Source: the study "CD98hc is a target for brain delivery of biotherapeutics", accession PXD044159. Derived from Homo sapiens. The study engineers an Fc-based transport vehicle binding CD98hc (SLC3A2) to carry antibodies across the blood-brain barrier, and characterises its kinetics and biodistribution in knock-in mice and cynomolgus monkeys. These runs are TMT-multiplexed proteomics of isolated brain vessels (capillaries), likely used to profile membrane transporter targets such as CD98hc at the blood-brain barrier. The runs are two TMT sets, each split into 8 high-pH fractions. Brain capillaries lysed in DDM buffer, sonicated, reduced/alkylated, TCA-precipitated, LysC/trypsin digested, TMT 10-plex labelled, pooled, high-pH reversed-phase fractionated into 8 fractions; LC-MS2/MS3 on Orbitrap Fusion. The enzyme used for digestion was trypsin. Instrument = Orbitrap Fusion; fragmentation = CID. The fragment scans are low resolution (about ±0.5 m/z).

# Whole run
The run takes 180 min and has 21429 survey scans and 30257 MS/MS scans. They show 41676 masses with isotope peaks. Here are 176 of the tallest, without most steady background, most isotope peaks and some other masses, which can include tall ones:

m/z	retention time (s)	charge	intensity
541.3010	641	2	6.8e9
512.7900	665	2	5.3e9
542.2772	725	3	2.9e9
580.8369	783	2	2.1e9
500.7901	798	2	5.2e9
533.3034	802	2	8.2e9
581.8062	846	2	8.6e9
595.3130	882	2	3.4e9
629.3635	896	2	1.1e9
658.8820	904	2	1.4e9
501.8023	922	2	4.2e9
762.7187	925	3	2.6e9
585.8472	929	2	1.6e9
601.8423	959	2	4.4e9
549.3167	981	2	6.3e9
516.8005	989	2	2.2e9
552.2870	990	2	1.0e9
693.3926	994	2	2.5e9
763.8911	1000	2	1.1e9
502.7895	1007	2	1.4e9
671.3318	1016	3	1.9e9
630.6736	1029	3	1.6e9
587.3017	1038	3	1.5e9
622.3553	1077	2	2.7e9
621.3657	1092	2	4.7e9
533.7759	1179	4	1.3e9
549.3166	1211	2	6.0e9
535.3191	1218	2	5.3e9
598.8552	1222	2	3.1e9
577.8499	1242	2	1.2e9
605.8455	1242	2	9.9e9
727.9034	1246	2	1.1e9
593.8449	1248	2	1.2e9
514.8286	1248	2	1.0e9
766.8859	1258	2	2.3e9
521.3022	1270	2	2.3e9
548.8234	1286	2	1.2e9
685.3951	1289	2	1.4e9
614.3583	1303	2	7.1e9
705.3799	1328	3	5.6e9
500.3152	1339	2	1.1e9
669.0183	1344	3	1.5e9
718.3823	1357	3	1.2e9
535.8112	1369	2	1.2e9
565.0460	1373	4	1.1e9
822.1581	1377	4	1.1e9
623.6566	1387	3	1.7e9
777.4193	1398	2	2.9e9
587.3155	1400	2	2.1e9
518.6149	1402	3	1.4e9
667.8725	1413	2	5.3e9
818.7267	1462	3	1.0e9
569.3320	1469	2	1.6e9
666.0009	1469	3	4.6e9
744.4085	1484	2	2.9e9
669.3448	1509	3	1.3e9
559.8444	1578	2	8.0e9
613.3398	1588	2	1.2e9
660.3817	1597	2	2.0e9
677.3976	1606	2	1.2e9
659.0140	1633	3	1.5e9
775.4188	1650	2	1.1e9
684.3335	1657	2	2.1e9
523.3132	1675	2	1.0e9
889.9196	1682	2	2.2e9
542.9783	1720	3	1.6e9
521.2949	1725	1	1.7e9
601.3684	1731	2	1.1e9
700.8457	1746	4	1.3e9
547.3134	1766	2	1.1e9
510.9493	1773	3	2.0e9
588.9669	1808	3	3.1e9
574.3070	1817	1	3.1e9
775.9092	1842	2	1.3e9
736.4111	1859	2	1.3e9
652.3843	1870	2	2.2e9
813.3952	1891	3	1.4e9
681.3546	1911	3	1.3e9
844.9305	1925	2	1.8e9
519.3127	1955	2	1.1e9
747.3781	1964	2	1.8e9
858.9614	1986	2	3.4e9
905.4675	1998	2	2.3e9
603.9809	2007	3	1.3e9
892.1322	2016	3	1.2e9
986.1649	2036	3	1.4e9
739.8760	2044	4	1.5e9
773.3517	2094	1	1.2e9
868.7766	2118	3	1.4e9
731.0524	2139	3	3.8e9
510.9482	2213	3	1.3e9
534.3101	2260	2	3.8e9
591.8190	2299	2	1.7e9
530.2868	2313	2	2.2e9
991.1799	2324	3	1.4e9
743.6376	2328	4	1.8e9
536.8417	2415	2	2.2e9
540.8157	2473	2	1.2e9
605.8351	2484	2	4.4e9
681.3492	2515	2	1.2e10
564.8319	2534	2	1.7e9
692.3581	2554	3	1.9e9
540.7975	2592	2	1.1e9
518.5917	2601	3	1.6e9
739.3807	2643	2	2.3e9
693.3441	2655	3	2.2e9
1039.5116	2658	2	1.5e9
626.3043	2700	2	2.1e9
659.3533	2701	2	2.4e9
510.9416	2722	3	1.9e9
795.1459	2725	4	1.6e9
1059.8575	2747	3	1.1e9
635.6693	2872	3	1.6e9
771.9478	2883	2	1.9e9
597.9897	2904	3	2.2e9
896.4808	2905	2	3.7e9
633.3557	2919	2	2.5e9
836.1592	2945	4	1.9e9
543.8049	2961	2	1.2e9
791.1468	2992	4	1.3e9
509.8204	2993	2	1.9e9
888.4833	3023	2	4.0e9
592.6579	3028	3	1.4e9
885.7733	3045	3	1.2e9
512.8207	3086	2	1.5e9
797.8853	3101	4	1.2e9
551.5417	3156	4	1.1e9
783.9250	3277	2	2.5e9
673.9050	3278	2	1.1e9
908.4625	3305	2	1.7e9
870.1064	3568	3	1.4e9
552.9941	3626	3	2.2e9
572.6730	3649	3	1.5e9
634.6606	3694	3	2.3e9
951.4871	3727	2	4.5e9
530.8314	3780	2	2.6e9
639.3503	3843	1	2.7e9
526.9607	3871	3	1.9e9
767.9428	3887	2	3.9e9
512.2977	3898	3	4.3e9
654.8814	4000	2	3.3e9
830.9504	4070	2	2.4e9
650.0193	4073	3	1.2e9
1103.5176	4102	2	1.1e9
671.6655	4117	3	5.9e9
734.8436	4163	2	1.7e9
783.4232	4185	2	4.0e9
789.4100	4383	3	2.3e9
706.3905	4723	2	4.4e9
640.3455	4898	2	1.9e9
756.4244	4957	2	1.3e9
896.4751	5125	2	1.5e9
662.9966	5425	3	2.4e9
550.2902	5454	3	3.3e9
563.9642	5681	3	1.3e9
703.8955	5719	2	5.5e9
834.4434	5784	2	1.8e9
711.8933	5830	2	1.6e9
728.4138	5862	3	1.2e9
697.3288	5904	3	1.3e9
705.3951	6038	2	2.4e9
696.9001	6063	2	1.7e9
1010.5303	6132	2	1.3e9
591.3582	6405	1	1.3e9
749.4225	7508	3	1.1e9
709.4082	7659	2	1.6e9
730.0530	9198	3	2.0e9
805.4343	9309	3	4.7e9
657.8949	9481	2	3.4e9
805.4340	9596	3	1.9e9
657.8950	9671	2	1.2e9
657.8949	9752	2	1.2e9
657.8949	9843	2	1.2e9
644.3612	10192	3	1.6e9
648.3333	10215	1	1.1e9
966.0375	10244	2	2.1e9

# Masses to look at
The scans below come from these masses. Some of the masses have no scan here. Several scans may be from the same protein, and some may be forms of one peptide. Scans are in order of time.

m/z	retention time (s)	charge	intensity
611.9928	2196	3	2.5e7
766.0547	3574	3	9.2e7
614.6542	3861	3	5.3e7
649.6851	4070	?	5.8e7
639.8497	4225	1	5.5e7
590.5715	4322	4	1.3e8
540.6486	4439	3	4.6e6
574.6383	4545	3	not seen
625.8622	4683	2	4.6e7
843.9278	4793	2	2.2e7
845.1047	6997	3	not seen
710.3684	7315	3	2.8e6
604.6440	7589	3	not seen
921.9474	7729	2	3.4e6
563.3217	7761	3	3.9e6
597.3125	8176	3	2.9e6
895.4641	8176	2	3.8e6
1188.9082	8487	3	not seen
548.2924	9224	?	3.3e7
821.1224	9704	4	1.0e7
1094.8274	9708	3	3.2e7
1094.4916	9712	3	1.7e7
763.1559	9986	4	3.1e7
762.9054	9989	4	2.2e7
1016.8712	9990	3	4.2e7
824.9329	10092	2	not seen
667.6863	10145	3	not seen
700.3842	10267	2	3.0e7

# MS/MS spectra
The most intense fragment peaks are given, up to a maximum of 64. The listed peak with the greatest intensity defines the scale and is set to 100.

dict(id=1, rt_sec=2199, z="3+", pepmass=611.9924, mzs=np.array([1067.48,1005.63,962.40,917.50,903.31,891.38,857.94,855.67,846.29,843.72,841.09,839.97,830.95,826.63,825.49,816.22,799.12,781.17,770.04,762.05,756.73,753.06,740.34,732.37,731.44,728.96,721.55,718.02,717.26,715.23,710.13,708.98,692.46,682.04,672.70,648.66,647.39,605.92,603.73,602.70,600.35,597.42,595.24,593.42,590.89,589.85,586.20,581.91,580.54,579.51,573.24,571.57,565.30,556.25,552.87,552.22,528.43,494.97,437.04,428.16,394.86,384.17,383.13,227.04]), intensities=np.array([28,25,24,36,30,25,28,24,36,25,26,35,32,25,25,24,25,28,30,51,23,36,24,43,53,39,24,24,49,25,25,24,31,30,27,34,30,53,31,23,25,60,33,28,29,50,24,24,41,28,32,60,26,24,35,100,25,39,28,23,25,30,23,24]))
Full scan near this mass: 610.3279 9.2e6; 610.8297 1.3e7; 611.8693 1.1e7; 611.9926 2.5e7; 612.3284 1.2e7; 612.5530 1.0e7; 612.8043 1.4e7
Call: [+229.1629]-RYGPLTADGTTAPER - high
Explained peaks: 383.13 y3-H2O, 384.17 y3-NH3, 494.97 b7^2+, 552.22 b8^2+, 556.25 y5-NH3, 573.24 y5, 682.04 b11^2+, 717.26 b12^2+, 731.44 y7, 846.29 y8, 917.50 b6 or y9

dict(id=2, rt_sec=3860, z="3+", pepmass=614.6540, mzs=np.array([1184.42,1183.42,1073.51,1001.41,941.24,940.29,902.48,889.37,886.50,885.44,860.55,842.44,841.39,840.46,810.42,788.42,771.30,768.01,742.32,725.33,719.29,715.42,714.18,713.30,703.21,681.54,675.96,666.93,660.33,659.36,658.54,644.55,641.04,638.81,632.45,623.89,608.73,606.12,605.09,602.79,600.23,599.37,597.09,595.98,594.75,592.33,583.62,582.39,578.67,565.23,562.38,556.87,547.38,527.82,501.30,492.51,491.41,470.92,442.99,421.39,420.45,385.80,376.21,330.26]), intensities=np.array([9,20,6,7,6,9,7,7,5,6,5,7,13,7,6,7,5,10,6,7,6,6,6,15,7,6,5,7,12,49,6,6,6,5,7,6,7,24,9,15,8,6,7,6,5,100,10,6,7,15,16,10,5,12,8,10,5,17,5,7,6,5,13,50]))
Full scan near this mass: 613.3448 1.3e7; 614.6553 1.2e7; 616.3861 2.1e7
Call: HGNQYIQVNEPWK[+229.1629] - high
Explained peaks: 330.26 y3^2+, 376.21 y1, 470.92 b8^2+, 501.30 y6^2+, 527.82 b9^2+, 562.38 y2, 565.23 y7^2+, 592.33 b10^2+, 600.23 b5, 659.36 y3, 660.33 y3 M+1, 713.30 b6, 714.18 b6 M+1, 788.42 y4, 841.39 b7, 842.44 b7 M+1, 885.44 y5-NH3, 902.48 y5, 940.29 b8, 941.24 b8 M+1, 1183.42 b10, 1184.42 b10 M+1

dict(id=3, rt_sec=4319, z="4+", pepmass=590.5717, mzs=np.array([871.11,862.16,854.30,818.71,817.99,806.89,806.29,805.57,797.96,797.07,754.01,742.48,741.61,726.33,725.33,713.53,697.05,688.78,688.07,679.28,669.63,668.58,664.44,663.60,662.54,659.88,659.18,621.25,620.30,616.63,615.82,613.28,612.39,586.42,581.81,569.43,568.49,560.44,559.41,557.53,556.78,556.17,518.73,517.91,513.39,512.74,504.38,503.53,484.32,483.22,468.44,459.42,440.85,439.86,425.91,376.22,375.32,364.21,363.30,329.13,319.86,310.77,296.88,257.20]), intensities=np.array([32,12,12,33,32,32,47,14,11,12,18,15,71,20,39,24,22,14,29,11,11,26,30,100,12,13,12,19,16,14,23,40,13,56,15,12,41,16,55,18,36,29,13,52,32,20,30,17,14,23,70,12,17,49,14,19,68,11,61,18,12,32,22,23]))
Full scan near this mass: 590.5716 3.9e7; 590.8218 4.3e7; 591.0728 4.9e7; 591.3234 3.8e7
Call: [+229.1629]-VPGHEEGVTISGLEPDHK[+229.1629] - high
Explained peaks: 310.77 b4^2+, 329.13 b1, 375.32 b5^2+, 439.86 b6^2+, 468.44 b7^2+, 483.22 b3, 513.39 y2, 517.91 b8^2+, 568.49 b9^2+, 586.42 parent-H2O^4+, 613.28 y9^2+, 620.30 b4, 663.60 y10^2+, 668.58 b11^2+, 697.05 b12^2+, 725.33 y4, 726.33 y4 M+1, 741.61 y12^2+, 806.29 y13^2+, 817.99 b14^2+, 854.30 y5

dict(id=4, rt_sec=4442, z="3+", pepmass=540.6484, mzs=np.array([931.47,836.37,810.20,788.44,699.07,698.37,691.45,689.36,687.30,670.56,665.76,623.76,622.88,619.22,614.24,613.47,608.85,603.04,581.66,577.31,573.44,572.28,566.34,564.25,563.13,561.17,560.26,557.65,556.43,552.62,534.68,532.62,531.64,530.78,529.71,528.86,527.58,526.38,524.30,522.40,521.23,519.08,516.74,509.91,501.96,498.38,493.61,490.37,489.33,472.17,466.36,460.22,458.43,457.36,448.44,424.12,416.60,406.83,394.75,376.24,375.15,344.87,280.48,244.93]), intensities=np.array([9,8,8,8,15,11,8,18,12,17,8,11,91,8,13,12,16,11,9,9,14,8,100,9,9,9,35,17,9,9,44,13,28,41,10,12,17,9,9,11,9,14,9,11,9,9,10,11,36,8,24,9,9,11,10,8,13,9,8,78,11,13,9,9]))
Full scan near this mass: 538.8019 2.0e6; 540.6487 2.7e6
Call: QHVPLEQVEALK[+229.1629] - high
Explained peaks: 376.24 y1, 416.60 b7^2+, 466.36 b8^2+, 489.33 y2, 490.37 y2 M+1, 530.78 b9^2+, 534.68 parent-H2O^3+, 560.26 y3, 561.17 y3 M+1, 566.34 b10^2+, 622.88 b11^2+, 689.36 y4, 788.44 y5, 931.47 b8

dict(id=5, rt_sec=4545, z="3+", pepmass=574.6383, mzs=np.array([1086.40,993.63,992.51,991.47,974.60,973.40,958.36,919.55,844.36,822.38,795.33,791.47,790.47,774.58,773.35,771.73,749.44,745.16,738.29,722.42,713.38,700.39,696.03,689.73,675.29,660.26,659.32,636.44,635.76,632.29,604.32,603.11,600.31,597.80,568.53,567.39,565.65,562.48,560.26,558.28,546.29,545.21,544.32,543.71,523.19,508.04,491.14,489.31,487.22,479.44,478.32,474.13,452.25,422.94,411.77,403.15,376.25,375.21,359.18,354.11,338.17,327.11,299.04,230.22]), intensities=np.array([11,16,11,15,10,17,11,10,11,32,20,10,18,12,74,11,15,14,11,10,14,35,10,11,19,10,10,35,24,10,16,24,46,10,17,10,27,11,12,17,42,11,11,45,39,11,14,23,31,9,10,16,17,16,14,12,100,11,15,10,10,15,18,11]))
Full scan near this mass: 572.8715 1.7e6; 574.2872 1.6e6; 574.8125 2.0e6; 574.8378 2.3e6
Call: [+229.1629]-VQDSNAEILANYR - high
Explained peaks: 338.17 y2, 375.21 y6^2+, 422.94 b6^2+, 452.25 y3, 478.32 b7-H2O^2+, 487.22 b7^2+, 523.19 y4, 543.71 b8^2+, 544.32 a3, 600.31 b9^2+, 635.76 b10^2+, 659.32 b4, 749.44 y6, 773.35 b5, 844.36 b6, 973.40 b7

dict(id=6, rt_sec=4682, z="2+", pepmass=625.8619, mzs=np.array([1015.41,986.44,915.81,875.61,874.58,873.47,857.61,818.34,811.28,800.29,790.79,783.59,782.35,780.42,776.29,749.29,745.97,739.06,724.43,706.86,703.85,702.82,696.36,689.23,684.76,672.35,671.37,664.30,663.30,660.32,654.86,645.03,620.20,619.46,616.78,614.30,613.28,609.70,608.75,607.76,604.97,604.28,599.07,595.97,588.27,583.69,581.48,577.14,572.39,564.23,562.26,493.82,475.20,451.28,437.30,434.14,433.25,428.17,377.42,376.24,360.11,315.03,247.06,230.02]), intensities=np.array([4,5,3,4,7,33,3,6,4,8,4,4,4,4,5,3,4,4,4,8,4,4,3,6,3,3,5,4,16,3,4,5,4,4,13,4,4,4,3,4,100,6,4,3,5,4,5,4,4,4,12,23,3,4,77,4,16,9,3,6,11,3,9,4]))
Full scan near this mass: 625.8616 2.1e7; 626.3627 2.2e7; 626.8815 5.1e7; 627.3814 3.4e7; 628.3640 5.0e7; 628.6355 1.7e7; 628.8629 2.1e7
Call: YTLPLTEGK[+229.1629] - high
Explained peaks: 247.06 b2-H2O, 360.11 b3-H2O, 376.24 y1, 428.17 y6-H2O^2+, 433.25 y2, 434.14 y2 M+1, 437.30 y6^2+, 475.20 b4, 493.82 y7^2+, 562.26 y3, 588.27 b5, 616.78 parent-H2O^2+, 663.30 y4, 664.30 y4 M+1, 671.37 b6-H2O, 689.23 b6, 800.29 b7-H2O, 818.34 b7, 873.47 y6, 874.58 y6 M+1, 986.44 y7

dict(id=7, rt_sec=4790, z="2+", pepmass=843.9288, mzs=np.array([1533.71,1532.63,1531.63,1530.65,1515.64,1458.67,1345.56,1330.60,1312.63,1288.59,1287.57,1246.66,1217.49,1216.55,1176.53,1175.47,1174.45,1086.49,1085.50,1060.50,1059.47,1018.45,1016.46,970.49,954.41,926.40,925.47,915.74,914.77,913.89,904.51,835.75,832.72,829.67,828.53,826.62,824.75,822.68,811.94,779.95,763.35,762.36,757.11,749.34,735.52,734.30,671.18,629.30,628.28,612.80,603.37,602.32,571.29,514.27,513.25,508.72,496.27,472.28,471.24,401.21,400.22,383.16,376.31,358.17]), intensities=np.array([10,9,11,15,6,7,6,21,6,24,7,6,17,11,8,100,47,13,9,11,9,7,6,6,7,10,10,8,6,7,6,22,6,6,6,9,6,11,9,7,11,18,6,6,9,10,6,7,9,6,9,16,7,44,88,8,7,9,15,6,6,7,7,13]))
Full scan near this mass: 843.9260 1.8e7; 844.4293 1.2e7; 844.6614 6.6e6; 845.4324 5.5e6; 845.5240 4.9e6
Call: [+229.1629]-QLMC[+57.0215]PAEDLPQR - high
Explained peaks: 358.17 b1, 383.16 y3-NH3, 400.22 y3, 471.24 b2, 496.27 y4-NH3, 513.25 y4, 602.32 b3, 628.28 y5, 734.30 a4, 762.36 b4, 763.35 b4 M+1, 925.47 y8, 1059.47 b7, 1085.50 y9, 1174.45 b8, 1216.55 y10, 1287.57 b9, 1312.63 y11-NH3

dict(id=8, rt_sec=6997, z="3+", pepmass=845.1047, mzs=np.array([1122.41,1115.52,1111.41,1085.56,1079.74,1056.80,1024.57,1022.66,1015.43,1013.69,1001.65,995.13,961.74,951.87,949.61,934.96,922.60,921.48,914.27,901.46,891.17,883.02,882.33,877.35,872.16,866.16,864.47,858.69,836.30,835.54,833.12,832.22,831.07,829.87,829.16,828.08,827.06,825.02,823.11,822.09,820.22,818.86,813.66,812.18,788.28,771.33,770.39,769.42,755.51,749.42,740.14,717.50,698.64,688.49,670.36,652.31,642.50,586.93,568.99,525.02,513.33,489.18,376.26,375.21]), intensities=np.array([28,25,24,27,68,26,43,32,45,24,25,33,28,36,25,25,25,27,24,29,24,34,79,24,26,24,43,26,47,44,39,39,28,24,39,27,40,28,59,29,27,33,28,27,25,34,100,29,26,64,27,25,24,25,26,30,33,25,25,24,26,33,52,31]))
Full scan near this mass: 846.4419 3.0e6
Call: [+229.1629]-GLELQPQDNN[+0.9840]GLC[+57.0215]DPYIK[+229.1629] - low / [+229.1629]-GLELQPQ[+0.9840]DNNGLC[+57.0215]DPYIK[+229.1629] - very low / [+229.1629]-GLELQPQDN[+0.9840]NGLC[+57.0215]DPYIK[+229.1629] - very low
The doubt is over which residue is modified.
Explained peaks for the leading candidate: 375.21 y4^2+, 376.26 y1, 489.18 y2, 642.50 b4, 652.31 y3, 670.36 b10^2+, 749.42 y4, 755.51 b12^2+, 770.39 b5, 771.33 b5 M+1, 835.54 b13^2+, 864.47 y5, 882.33 y13^2+, 1024.57 y6, 1079.74 b17^2+

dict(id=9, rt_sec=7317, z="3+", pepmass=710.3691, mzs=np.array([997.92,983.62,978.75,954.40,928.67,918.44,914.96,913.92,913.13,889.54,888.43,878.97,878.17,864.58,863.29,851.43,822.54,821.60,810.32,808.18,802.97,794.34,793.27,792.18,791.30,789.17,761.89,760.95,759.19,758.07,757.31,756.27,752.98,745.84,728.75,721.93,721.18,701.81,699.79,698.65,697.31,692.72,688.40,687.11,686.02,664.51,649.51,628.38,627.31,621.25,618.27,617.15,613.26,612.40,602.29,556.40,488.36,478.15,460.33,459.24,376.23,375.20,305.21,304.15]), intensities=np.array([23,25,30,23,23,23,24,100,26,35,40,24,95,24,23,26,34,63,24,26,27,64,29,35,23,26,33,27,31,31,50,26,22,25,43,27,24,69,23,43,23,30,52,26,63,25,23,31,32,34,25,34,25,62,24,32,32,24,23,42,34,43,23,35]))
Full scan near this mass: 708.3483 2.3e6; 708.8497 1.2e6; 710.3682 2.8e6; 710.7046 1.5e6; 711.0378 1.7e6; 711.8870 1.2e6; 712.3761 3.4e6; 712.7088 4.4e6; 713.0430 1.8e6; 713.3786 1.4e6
Call: [+229.1629]-TSYPIYSSIEAAELAER - fairly high
Explained peaks: 304.15 y2, 375.20 y3, 488.36 y4, 621.25 b9^2+, 686.02 b10^2+, 688.40 y6, 757.31 b12^2+, 821.60 b13^2+, 878.17 b14^2+, 888.43 y8, 913.92 b15^2+, 954.40 b6

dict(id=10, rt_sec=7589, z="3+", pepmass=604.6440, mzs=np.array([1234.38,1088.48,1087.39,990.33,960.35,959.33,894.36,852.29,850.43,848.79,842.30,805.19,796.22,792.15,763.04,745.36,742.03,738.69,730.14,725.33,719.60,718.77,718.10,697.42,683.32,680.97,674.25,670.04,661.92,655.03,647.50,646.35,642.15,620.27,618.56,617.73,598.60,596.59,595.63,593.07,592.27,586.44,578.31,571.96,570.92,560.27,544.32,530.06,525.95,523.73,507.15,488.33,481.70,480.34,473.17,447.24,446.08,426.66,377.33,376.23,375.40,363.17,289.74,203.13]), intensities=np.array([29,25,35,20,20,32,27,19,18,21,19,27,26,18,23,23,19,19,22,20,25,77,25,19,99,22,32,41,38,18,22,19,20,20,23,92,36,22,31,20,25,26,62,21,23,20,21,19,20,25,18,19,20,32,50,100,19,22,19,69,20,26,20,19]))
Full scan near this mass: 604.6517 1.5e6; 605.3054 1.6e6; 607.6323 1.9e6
Call: NPEQVDLYQFMAK[+229.1629] - high
Explained peaks: 289.74 y3^2+, 363.17 y4^2+, 376.23 y1, 377.33 y1 M+1, 447.24 y2, 480.34 b8^2+, 544.32 b9^2+, 560.27 y3-H2O, 578.31 y3, 598.60 parent-H2O^3+, 617.73 b10^2+, 674.25 b11-H2O^2+, 683.32 b11^2+, 718.77 b12^2+, 725.33 y4, 796.22 b7, 959.33 b8, 960.35 b8 M+1, 1087.39 b9, 1088.48 b9 M+1, 1234.38 b10

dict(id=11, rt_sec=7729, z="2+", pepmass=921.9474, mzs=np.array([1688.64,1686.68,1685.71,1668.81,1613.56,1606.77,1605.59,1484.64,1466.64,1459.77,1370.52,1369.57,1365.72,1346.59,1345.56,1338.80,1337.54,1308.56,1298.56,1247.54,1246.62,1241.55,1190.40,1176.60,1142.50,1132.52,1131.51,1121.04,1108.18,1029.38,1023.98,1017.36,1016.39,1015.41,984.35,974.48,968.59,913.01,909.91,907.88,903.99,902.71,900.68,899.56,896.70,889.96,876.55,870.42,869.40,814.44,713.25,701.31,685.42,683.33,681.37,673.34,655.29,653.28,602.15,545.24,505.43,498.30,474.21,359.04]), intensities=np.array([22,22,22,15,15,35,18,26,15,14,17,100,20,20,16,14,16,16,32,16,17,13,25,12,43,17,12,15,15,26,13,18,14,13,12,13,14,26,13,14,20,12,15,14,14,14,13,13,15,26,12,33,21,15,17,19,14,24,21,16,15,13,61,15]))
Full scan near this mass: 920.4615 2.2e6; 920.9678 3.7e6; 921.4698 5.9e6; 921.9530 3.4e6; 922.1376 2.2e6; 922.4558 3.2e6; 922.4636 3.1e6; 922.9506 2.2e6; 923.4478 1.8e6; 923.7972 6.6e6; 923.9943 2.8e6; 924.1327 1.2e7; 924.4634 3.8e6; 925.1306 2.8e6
Call: [+229.1629]-EDAGVIC[+57.0215]SEFMSLR - high
Explained peaks: 359.04 b1, 474.21 b2, 545.24 b3, 602.15 b4, 653.28 y5, 673.34 a5, 683.33 b5-H2O, 685.42 y12^2+, 701.31 b5, 814.44 b6, 869.40 y7, 913.01 parent-H2O^2+, 974.48 b7, 1029.38 y8, 1142.50 y9, 1190.40 b9, 1241.55 y10, 1298.56 y11, 1337.54 b10, 1369.57 y12, 1370.52 y12 M+1, 1466.64 y13-H2O, 1484.64 y13, 1668.81 b13

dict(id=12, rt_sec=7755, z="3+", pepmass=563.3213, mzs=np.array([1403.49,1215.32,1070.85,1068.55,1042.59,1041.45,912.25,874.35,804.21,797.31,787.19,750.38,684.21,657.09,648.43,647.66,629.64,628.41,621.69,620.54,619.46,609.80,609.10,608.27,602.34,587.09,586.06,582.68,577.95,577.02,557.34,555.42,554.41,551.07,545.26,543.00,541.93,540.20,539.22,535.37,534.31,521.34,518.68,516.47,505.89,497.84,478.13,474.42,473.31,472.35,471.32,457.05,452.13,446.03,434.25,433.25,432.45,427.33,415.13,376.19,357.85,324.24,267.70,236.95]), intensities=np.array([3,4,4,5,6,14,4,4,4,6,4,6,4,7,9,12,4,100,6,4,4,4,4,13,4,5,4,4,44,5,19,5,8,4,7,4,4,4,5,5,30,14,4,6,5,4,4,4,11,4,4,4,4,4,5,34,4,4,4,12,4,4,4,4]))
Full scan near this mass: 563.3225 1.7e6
Call: [+229.1629]-IPEDLDEITGK[+229.1629] - high
Explained peaks: 267.70 y3^2+, 324.24 y4^2+, 376.19 y1, 433.25 y2, 434.25 y2 M+1, 521.34 b7^2+, 534.31 y3, 535.37 y3 M+1, 557.34 parent-H2O^3+, 577.95 b8^2+, 628.41 b9^2+, 647.66 b10-H2O^2+, 797.31 b5, 1041.45 b7, 1042.59 b7 M+1

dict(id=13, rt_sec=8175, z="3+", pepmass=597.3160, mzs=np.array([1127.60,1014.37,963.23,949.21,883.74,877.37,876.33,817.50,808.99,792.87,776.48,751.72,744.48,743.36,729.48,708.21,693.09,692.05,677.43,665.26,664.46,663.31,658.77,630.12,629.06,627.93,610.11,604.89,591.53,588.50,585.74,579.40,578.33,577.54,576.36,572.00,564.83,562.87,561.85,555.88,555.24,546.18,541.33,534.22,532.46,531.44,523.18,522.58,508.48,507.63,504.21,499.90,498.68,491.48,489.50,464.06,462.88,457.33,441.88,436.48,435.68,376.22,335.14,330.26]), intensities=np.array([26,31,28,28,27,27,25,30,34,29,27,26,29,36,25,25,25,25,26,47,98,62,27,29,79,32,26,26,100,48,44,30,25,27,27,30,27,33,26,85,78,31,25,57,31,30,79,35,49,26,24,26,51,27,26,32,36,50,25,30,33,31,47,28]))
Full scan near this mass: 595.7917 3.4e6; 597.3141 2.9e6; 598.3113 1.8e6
Call: [+229.1629]-ALEEAVATLEAQC[+57.0215]R - fairly high
Explained peaks: 335.14 y2, 457.33 b7^2+, 507.63 b8^2+, 534.22 y4, 555.24 b9-H2O^2+, 591.53 parent-H2O^3+, 629.06 b10^2+, 663.31 y5, 664.46 b11^2+, 743.36 b5, 776.48 y6, 877.37 y7, 1127.60 b9

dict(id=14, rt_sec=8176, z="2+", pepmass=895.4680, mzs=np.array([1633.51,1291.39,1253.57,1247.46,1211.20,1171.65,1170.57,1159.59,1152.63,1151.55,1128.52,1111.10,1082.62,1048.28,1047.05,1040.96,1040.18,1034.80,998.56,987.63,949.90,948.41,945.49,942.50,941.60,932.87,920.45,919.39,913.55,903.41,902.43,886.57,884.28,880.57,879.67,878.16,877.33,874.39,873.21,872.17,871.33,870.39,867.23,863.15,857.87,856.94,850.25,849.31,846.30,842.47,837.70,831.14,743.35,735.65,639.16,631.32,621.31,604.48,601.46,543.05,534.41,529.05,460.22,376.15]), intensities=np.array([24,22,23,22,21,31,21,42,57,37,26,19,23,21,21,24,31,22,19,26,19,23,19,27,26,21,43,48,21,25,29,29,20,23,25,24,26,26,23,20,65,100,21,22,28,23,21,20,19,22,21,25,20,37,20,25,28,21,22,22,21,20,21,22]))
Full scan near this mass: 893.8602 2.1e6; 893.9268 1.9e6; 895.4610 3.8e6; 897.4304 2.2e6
Same neutral mass as scan 13, in a different charge state and at about the same time. The peaks in common include that scan's b5, y4 and y7.
Call: [+229.1629]-ALEEAVATLEAQC[+57.0215]R - fairly high
Explained peaks: 534.41 y4, 743.35 b5, 842.47 b6, 877.33 y7, 886.57 parent-H2O^2+, 913.55 b7, 948.41 y8, 1247.46 y11

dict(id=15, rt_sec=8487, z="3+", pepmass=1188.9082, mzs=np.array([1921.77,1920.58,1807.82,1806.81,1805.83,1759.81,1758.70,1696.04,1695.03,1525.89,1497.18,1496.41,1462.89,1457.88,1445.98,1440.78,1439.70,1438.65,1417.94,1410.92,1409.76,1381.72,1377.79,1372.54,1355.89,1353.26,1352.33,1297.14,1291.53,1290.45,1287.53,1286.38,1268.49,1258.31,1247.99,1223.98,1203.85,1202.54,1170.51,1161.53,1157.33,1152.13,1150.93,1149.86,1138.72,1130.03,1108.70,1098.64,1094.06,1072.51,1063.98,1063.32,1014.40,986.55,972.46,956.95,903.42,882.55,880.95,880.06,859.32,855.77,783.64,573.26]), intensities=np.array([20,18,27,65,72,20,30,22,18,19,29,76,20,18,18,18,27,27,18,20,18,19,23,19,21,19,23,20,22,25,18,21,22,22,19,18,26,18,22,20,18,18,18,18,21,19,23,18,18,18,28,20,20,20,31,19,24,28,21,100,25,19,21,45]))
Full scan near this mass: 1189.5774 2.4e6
Call: [+229.1629]-EVDPLVYNMSHEDPGNVSYSEIGGLSEQIR picked at isotope +1 - medium
Explained peaks: 573.26 b3, 859.32 y8, 880.06 b13^2+, 882.55 b6, 903.42 y17^2+, 956.95 b15^2+, 972.46 y9, 1014.40 b16^2+, 1063.98 b17^2+, 1094.06 y20^2+, 1170.51 y11-H2O, 1290.45 b9, 1291.53 b9 M+1, 1372.54 b23-H2O^2+, 1377.79 b10, 1381.72 b23^2+, 1438.65 y13, 1496.41 y27^2+, 1758.70 b13, 1759.81 b13 M+1, 1805.83 y17, 1806.81 y17 M+1

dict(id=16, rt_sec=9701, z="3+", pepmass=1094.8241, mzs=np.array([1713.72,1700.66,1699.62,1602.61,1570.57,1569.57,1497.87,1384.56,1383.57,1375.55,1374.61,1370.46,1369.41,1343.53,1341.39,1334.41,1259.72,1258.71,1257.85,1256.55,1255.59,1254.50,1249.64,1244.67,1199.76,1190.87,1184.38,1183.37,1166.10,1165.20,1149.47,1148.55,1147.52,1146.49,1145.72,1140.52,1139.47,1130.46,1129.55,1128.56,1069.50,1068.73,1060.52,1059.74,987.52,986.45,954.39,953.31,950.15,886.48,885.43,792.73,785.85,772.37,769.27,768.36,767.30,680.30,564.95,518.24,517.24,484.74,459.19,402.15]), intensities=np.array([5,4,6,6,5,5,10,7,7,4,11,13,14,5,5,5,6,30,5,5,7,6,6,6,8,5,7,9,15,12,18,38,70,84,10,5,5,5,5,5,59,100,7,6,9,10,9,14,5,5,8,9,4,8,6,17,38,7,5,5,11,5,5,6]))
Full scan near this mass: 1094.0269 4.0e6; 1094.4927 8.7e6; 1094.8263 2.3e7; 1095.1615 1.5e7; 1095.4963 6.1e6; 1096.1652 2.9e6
Call: [+229.1629]-AASPSELTC[+57.0215]PPGWEWEDDAWSYDINR picked at isotope +1 - very low
Explained peaks: 402.15 y3, 459.19 b3, 517.24 y4, 680.30 y5, 767.30 y6, 768.36 y6 M+1, 772.37 b6, 792.73 b13^2+, 885.43 b7, 886.48 b7 M+1, 953.31 y7, 954.39 y7 M+1, 986.45 b8, 1068.73 y17^2+, 1128.56 b9-H2O, 1139.47 y9, 1146.49 b9, 1147.52 b9 M+1, 1165.20 b19^2+, 1254.50 y10, 1255.59 y20^2+, 1383.57 y11, 1384.56 y11 M+1, 1569.57 y12, 1570.57 y12 M+1

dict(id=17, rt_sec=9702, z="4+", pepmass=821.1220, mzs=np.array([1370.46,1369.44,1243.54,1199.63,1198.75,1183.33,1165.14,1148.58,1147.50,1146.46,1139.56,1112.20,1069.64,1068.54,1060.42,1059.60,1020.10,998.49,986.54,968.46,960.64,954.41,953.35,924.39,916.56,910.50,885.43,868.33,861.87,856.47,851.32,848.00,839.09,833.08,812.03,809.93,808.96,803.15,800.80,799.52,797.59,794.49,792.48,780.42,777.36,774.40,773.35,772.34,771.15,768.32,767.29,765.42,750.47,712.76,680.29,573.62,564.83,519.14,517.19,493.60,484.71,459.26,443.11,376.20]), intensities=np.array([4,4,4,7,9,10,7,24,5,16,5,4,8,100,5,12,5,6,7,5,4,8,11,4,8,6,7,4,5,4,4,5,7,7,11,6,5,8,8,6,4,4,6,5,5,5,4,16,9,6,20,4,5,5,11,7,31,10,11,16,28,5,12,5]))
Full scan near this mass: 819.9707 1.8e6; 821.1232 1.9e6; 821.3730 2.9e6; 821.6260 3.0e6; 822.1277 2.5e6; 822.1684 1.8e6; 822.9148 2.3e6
Call: [+229.1629]-AASPSELTC[+57.0215]PPGWEWEDDAWSYDINR - fairly high
Explained peaks: 443.11 b7^2+, 459.26 b3, 517.19 y4, 564.83 b9-H2O^2+, 680.29 y5, 767.29 y6, 768.32 y6 M+1, 772.34 b6, 773.35 b6 M+1, 792.48 b13^2+, 885.43 b7, 953.35 y7, 954.41 y7 M+1, 968.46 b8-H2O, 986.54 b8, 1020.10 y16^2+, 1059.60 y17-H2O^2+, 1068.54 y17^2+, 1146.46 b9, 1147.50 b9 M+1, 1148.58 y18^2+, 1165.14 b19^2+, 1198.75 y19^2+, 1243.54 b10

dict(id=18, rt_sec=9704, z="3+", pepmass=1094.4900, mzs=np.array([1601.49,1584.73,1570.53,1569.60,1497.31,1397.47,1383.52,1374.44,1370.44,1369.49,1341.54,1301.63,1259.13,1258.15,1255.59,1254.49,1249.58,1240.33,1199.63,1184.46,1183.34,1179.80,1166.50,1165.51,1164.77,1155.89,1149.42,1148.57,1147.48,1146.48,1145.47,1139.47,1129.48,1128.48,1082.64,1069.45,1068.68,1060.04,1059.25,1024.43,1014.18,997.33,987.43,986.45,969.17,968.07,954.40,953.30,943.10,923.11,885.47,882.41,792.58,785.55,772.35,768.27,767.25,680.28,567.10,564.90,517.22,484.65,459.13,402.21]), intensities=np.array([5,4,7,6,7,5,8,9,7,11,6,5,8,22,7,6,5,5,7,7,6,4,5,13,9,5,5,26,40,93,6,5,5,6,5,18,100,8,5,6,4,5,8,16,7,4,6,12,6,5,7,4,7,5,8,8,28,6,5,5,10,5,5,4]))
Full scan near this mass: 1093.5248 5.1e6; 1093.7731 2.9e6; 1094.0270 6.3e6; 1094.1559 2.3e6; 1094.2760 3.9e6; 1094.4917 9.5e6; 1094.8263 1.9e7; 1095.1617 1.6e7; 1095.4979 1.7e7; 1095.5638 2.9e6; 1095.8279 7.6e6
Same neutral mass as scan 17, at another charge and at about the same time. Recurring here: that scan's b8, b9, b19^2+, y4, y5, y6, y7 and y17^2+.
Call: [+229.1629]-AASPSELTC[+57.0215]PPGWEWEDDAWSYDINR - high
Explained peaks: 402.21 y3, 459.13 b3, 517.22 y4, 680.28 y5, 767.25 y6, 768.27 y6 M+1, 772.35 b6, 885.47 b7, 953.30 y7, 954.40 y7 M+1, 986.45 b8, 987.43 b8 M+1, 1024.43 y8, 1068.68 y17^2+, 1128.48 b9-H2O, 1139.47 y9, 1146.48 b9, 1147.48 b9 M+1, 1165.51 b19^2+, 1254.49 y10, 1255.59 y20^2+, 1258.15 b20^2+, 1301.63 b21^2+, 1374.44 b22-H2O^2+ or b22-NH3^2+, 1383.52 y11, 1497.31 b24^2+, 1569.60 y12, 1570.53 y12 M+1

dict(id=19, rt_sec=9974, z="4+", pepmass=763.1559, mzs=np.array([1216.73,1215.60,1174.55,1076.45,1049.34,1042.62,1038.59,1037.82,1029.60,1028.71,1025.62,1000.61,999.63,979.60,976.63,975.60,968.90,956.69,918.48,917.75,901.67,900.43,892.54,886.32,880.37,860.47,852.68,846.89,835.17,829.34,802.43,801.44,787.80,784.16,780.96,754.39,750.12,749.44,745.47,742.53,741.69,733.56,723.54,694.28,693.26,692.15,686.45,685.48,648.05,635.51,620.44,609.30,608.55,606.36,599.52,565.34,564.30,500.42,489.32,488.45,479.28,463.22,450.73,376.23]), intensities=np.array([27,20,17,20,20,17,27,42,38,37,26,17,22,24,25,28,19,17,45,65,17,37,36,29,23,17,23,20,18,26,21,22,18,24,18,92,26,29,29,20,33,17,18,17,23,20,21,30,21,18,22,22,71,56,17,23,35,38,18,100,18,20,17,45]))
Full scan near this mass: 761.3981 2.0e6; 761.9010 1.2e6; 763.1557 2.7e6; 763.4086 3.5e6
Call: [+229.1629]-ETELVVVDTPGIFDTEVPNAETSK[+229.1629] picked at isotope +1 - fairly high
Explained peaks: 376.23 y1, 463.22 y2, 488.45 y7^2+, 564.30 y3, 693.26 y4, 741.69 b12^2+, 784.16 y12^2+, 801.44 b5, 900.43 b6, 917.75 y15^2+, 975.60 y7, 999.63 b7, 1000.61 b7 M+1, 1025.62 y17^2+, 1028.71 b17-H2O^2+, 1037.82 b17^2+, 1174.55 y20^2+, 1215.60 b9

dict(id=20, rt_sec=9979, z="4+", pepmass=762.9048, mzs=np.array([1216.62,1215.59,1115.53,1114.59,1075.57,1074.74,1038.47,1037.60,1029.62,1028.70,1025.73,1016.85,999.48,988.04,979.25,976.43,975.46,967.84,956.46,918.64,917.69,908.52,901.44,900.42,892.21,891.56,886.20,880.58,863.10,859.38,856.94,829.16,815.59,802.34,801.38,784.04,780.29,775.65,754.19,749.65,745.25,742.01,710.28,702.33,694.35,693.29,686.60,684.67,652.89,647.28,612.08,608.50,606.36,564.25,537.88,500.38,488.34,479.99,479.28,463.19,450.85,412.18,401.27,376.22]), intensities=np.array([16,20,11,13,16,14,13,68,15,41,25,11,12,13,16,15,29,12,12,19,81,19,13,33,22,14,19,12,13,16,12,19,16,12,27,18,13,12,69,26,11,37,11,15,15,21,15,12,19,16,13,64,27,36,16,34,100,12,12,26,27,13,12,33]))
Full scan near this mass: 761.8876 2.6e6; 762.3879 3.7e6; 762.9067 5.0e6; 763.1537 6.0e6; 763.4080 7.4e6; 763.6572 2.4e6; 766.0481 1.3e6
Call: [+229.1629]-ETELVVVDTPGIFDTEVPNAETSK[+229.1629] - high
Explained peaks: 376.22 y1, 463.19 y2, 488.34 y7^2+, 500.38 b7^2+, 537.88 y8^2+, 564.25 y3, 608.50 b9^2+, 652.89 y10^2+, 693.29 y4, 702.33 b4, 710.28 y11^2+, 742.01 b12^2+, 784.04 y12^2+, 801.38 b5, 802.34 b5 M+1, 815.59 b13^2+, 900.42 b6, 901.44 b6 M+1, 917.69 y15^2+, 967.84 y16^2+, 975.46 y7, 976.43 y7 M+1, 988.04 b16^2+, 999.48 b7, 1025.73 y17^2+, 1028.70 b17-H2O^2+, 1037.60 b17^2+, 1114.59 b8, 1115.53 b8 M+1, 1215.59 b9, 1216.62 b9 M+1

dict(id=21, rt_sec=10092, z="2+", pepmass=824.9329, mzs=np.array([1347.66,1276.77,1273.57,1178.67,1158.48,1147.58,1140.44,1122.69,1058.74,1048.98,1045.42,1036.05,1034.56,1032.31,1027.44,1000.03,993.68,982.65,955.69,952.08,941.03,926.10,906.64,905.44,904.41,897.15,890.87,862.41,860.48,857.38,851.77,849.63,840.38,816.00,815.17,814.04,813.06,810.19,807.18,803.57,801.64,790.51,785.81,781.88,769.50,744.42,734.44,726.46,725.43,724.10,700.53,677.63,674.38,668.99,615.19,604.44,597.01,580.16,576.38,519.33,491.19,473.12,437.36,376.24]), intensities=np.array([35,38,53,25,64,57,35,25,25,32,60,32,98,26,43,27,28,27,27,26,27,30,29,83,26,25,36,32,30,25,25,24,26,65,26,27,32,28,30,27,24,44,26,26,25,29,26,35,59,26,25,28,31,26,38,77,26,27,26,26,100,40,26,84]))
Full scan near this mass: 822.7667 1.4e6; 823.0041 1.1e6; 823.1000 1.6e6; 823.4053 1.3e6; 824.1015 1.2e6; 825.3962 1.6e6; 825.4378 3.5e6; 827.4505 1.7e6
Call: STLAEIEDWLDK[+229.1629] - high
Explained peaks: 376.24 y1, 491.19 y2, 604.44 y3, 615.19 b6, 674.38 y9^2+, 744.42 b7, 781.88 y11^2+, 790.51 y4, 816.00 parent-H2O^2+, 905.44 y5, 906.64 y5 M+1, 1027.44 b9-H2O, 1034.56 y6, 1045.42 b9, 1147.58 y7, 1158.48 b10, 1273.57 b11, 1276.77 y8, 1347.66 y9

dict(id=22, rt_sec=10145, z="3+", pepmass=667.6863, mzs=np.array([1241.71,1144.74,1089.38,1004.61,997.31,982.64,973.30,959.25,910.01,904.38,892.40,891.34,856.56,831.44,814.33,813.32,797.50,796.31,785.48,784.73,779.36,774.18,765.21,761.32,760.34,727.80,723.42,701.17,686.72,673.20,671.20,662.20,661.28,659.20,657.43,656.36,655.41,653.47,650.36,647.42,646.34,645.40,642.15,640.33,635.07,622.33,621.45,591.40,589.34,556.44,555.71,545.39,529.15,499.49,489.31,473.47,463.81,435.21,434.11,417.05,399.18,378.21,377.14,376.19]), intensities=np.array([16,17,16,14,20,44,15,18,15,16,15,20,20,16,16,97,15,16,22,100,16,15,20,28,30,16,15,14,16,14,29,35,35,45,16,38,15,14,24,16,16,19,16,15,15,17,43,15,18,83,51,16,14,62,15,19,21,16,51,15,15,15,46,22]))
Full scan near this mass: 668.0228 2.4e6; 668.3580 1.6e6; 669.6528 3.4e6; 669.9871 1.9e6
Call: [+229.1629]-ELPVEEALMVNLGSDR - high
Explained peaks: 377.14 y3, 378.21 y3 M+1, 434.11 y4, 435.21 y4 M+1, 555.71 b8^2+, 621.45 b9^2+, 640.33 a4, 650.36 b4-H2O, 661.28 y6, 727.80 b11^2+, 760.34 y7, 779.36 b5-H2O, 784.73 b12^2+, 856.56 b14^2+, 891.34 y8, 1004.61 y9, 1241.71 b9

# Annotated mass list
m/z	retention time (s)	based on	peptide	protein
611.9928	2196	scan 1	[+229.1629]-RYGPLTADGTTAPER	TNXB
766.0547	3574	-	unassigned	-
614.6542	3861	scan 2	HGNQYIQVNEPWK[+229.1629]	MARS1
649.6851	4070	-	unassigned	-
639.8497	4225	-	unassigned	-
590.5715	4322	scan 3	[+229.1629]-VPGHEEGVTISGLEPDHK[+229.1629]	TNXB
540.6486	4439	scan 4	QHVPLEQVEALK[+229.1629]	UACA
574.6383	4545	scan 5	[+229.1629]-VQDSNAEILANYR	UACA
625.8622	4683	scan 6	YTLPLTEGK[+229.1629]	MYOF
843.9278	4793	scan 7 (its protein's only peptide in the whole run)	[+229.1629]-QLMC[+57.0215]PAEDLPQR	SLC6A13 (rests on one peptide)
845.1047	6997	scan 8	[+229.1629]-GLELQPQDNN[+0.9840]GLC[+57.0215]DPYIK[+229.1629] (site uncertain)	MYOF
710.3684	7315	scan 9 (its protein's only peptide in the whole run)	[+229.1629]-TSYPIYSSIEAAELAER	EVA1C (rests on one peptide)
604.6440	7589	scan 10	NPEQVDLYQFMAK[+229.1629]	MARS1
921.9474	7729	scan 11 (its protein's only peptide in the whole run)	[+229.1629]-EDAGVIC[+57.0215]SEFMSLR	CD163 (rests on one peptide)
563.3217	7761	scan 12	[+229.1629]-IPEDLDEITGK[+229.1629]	MORC3
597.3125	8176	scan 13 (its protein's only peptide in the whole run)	[+229.1629]-ALEEAVATLEAQC[+57.0215]R	AFAP1L1 (rests on one peptide)
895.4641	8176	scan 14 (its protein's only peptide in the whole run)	[+229.1629]-ALEEAVATLEAQC[+57.0215]R	AFAP1L1 (rests on one peptide)
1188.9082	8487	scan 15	[+229.1629]-EVDPLVYNMSHEDPGNVSYSEIGGLSEQIR picked at isotope +1 (uncertain)	PSMC6, if the peptide is right
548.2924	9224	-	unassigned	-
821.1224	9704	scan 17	[+229.1629]-AASPSELTC[+57.0215]PPGWEWEDDAWSYDINR	MYOF
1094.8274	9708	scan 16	[+229.1629]-AASPSELTC[+57.0215]PPGWEWEDDAWSYDINR picked at isotope +1 (only a guess)	MYOF, if the peptide is right
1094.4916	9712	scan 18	[+229.1629]-AASPSELTC[+57.0215]PPGWEWEDDAWSYDINR	MYOF
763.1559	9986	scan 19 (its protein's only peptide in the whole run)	[+229.1629]-ETELVVVDTPGIFDTEVPNAETSK[+229.1629] picked at isotope +1	GIMAP4 (rests on one peptide)
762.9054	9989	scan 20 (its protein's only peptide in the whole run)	[+229.1629]-ETELVVVDTPGIFDTEVPNAETSK[+229.1629]	GIMAP4 (rests on one peptide)
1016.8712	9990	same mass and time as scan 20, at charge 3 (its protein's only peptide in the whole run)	[+229.1629]-ETELVVVDTPGIFDTEVPNAETSK[+229.1629]	GIMAP4 (rests on one peptide)
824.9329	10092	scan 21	STLAEIEDWLDK[+229.1629]	MYOF
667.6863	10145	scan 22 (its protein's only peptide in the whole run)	[+229.1629]-ELPVEEALMVNLGSDR	DENND2B (rests on one peptide)
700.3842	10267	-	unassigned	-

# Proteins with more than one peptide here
- Scans 1 and 3: 2 peptides of Tenascin-X (TNXB, P22105). These scans cover residues 1235-1249 and 2033-2050 of its 4244 residues.
- Scans 2 and 10: 2 peptides of Methionine--tRNA ligase, cytoplasmic (MARS1, P56192). These scans cover residues 542-554 and 714-726 of its 900 residues.
- Scans 4 and 5: 2 peptides of Uveal autoantigen with coiled-coil domains and ankyrin repeats (UACA, Q9BZF9). These scans cover residues 942-954 and 1110-1121 of its 1416 residues.
- Scans 6, 8, 17, 18 and 21: 4 peptides of Myoferlin (MYOF, Q9NZM1). These scans cover residues 704-712, 749-760, 961-986 and 1562-1579 of its 2061 residues. Scan 16 may belong here too.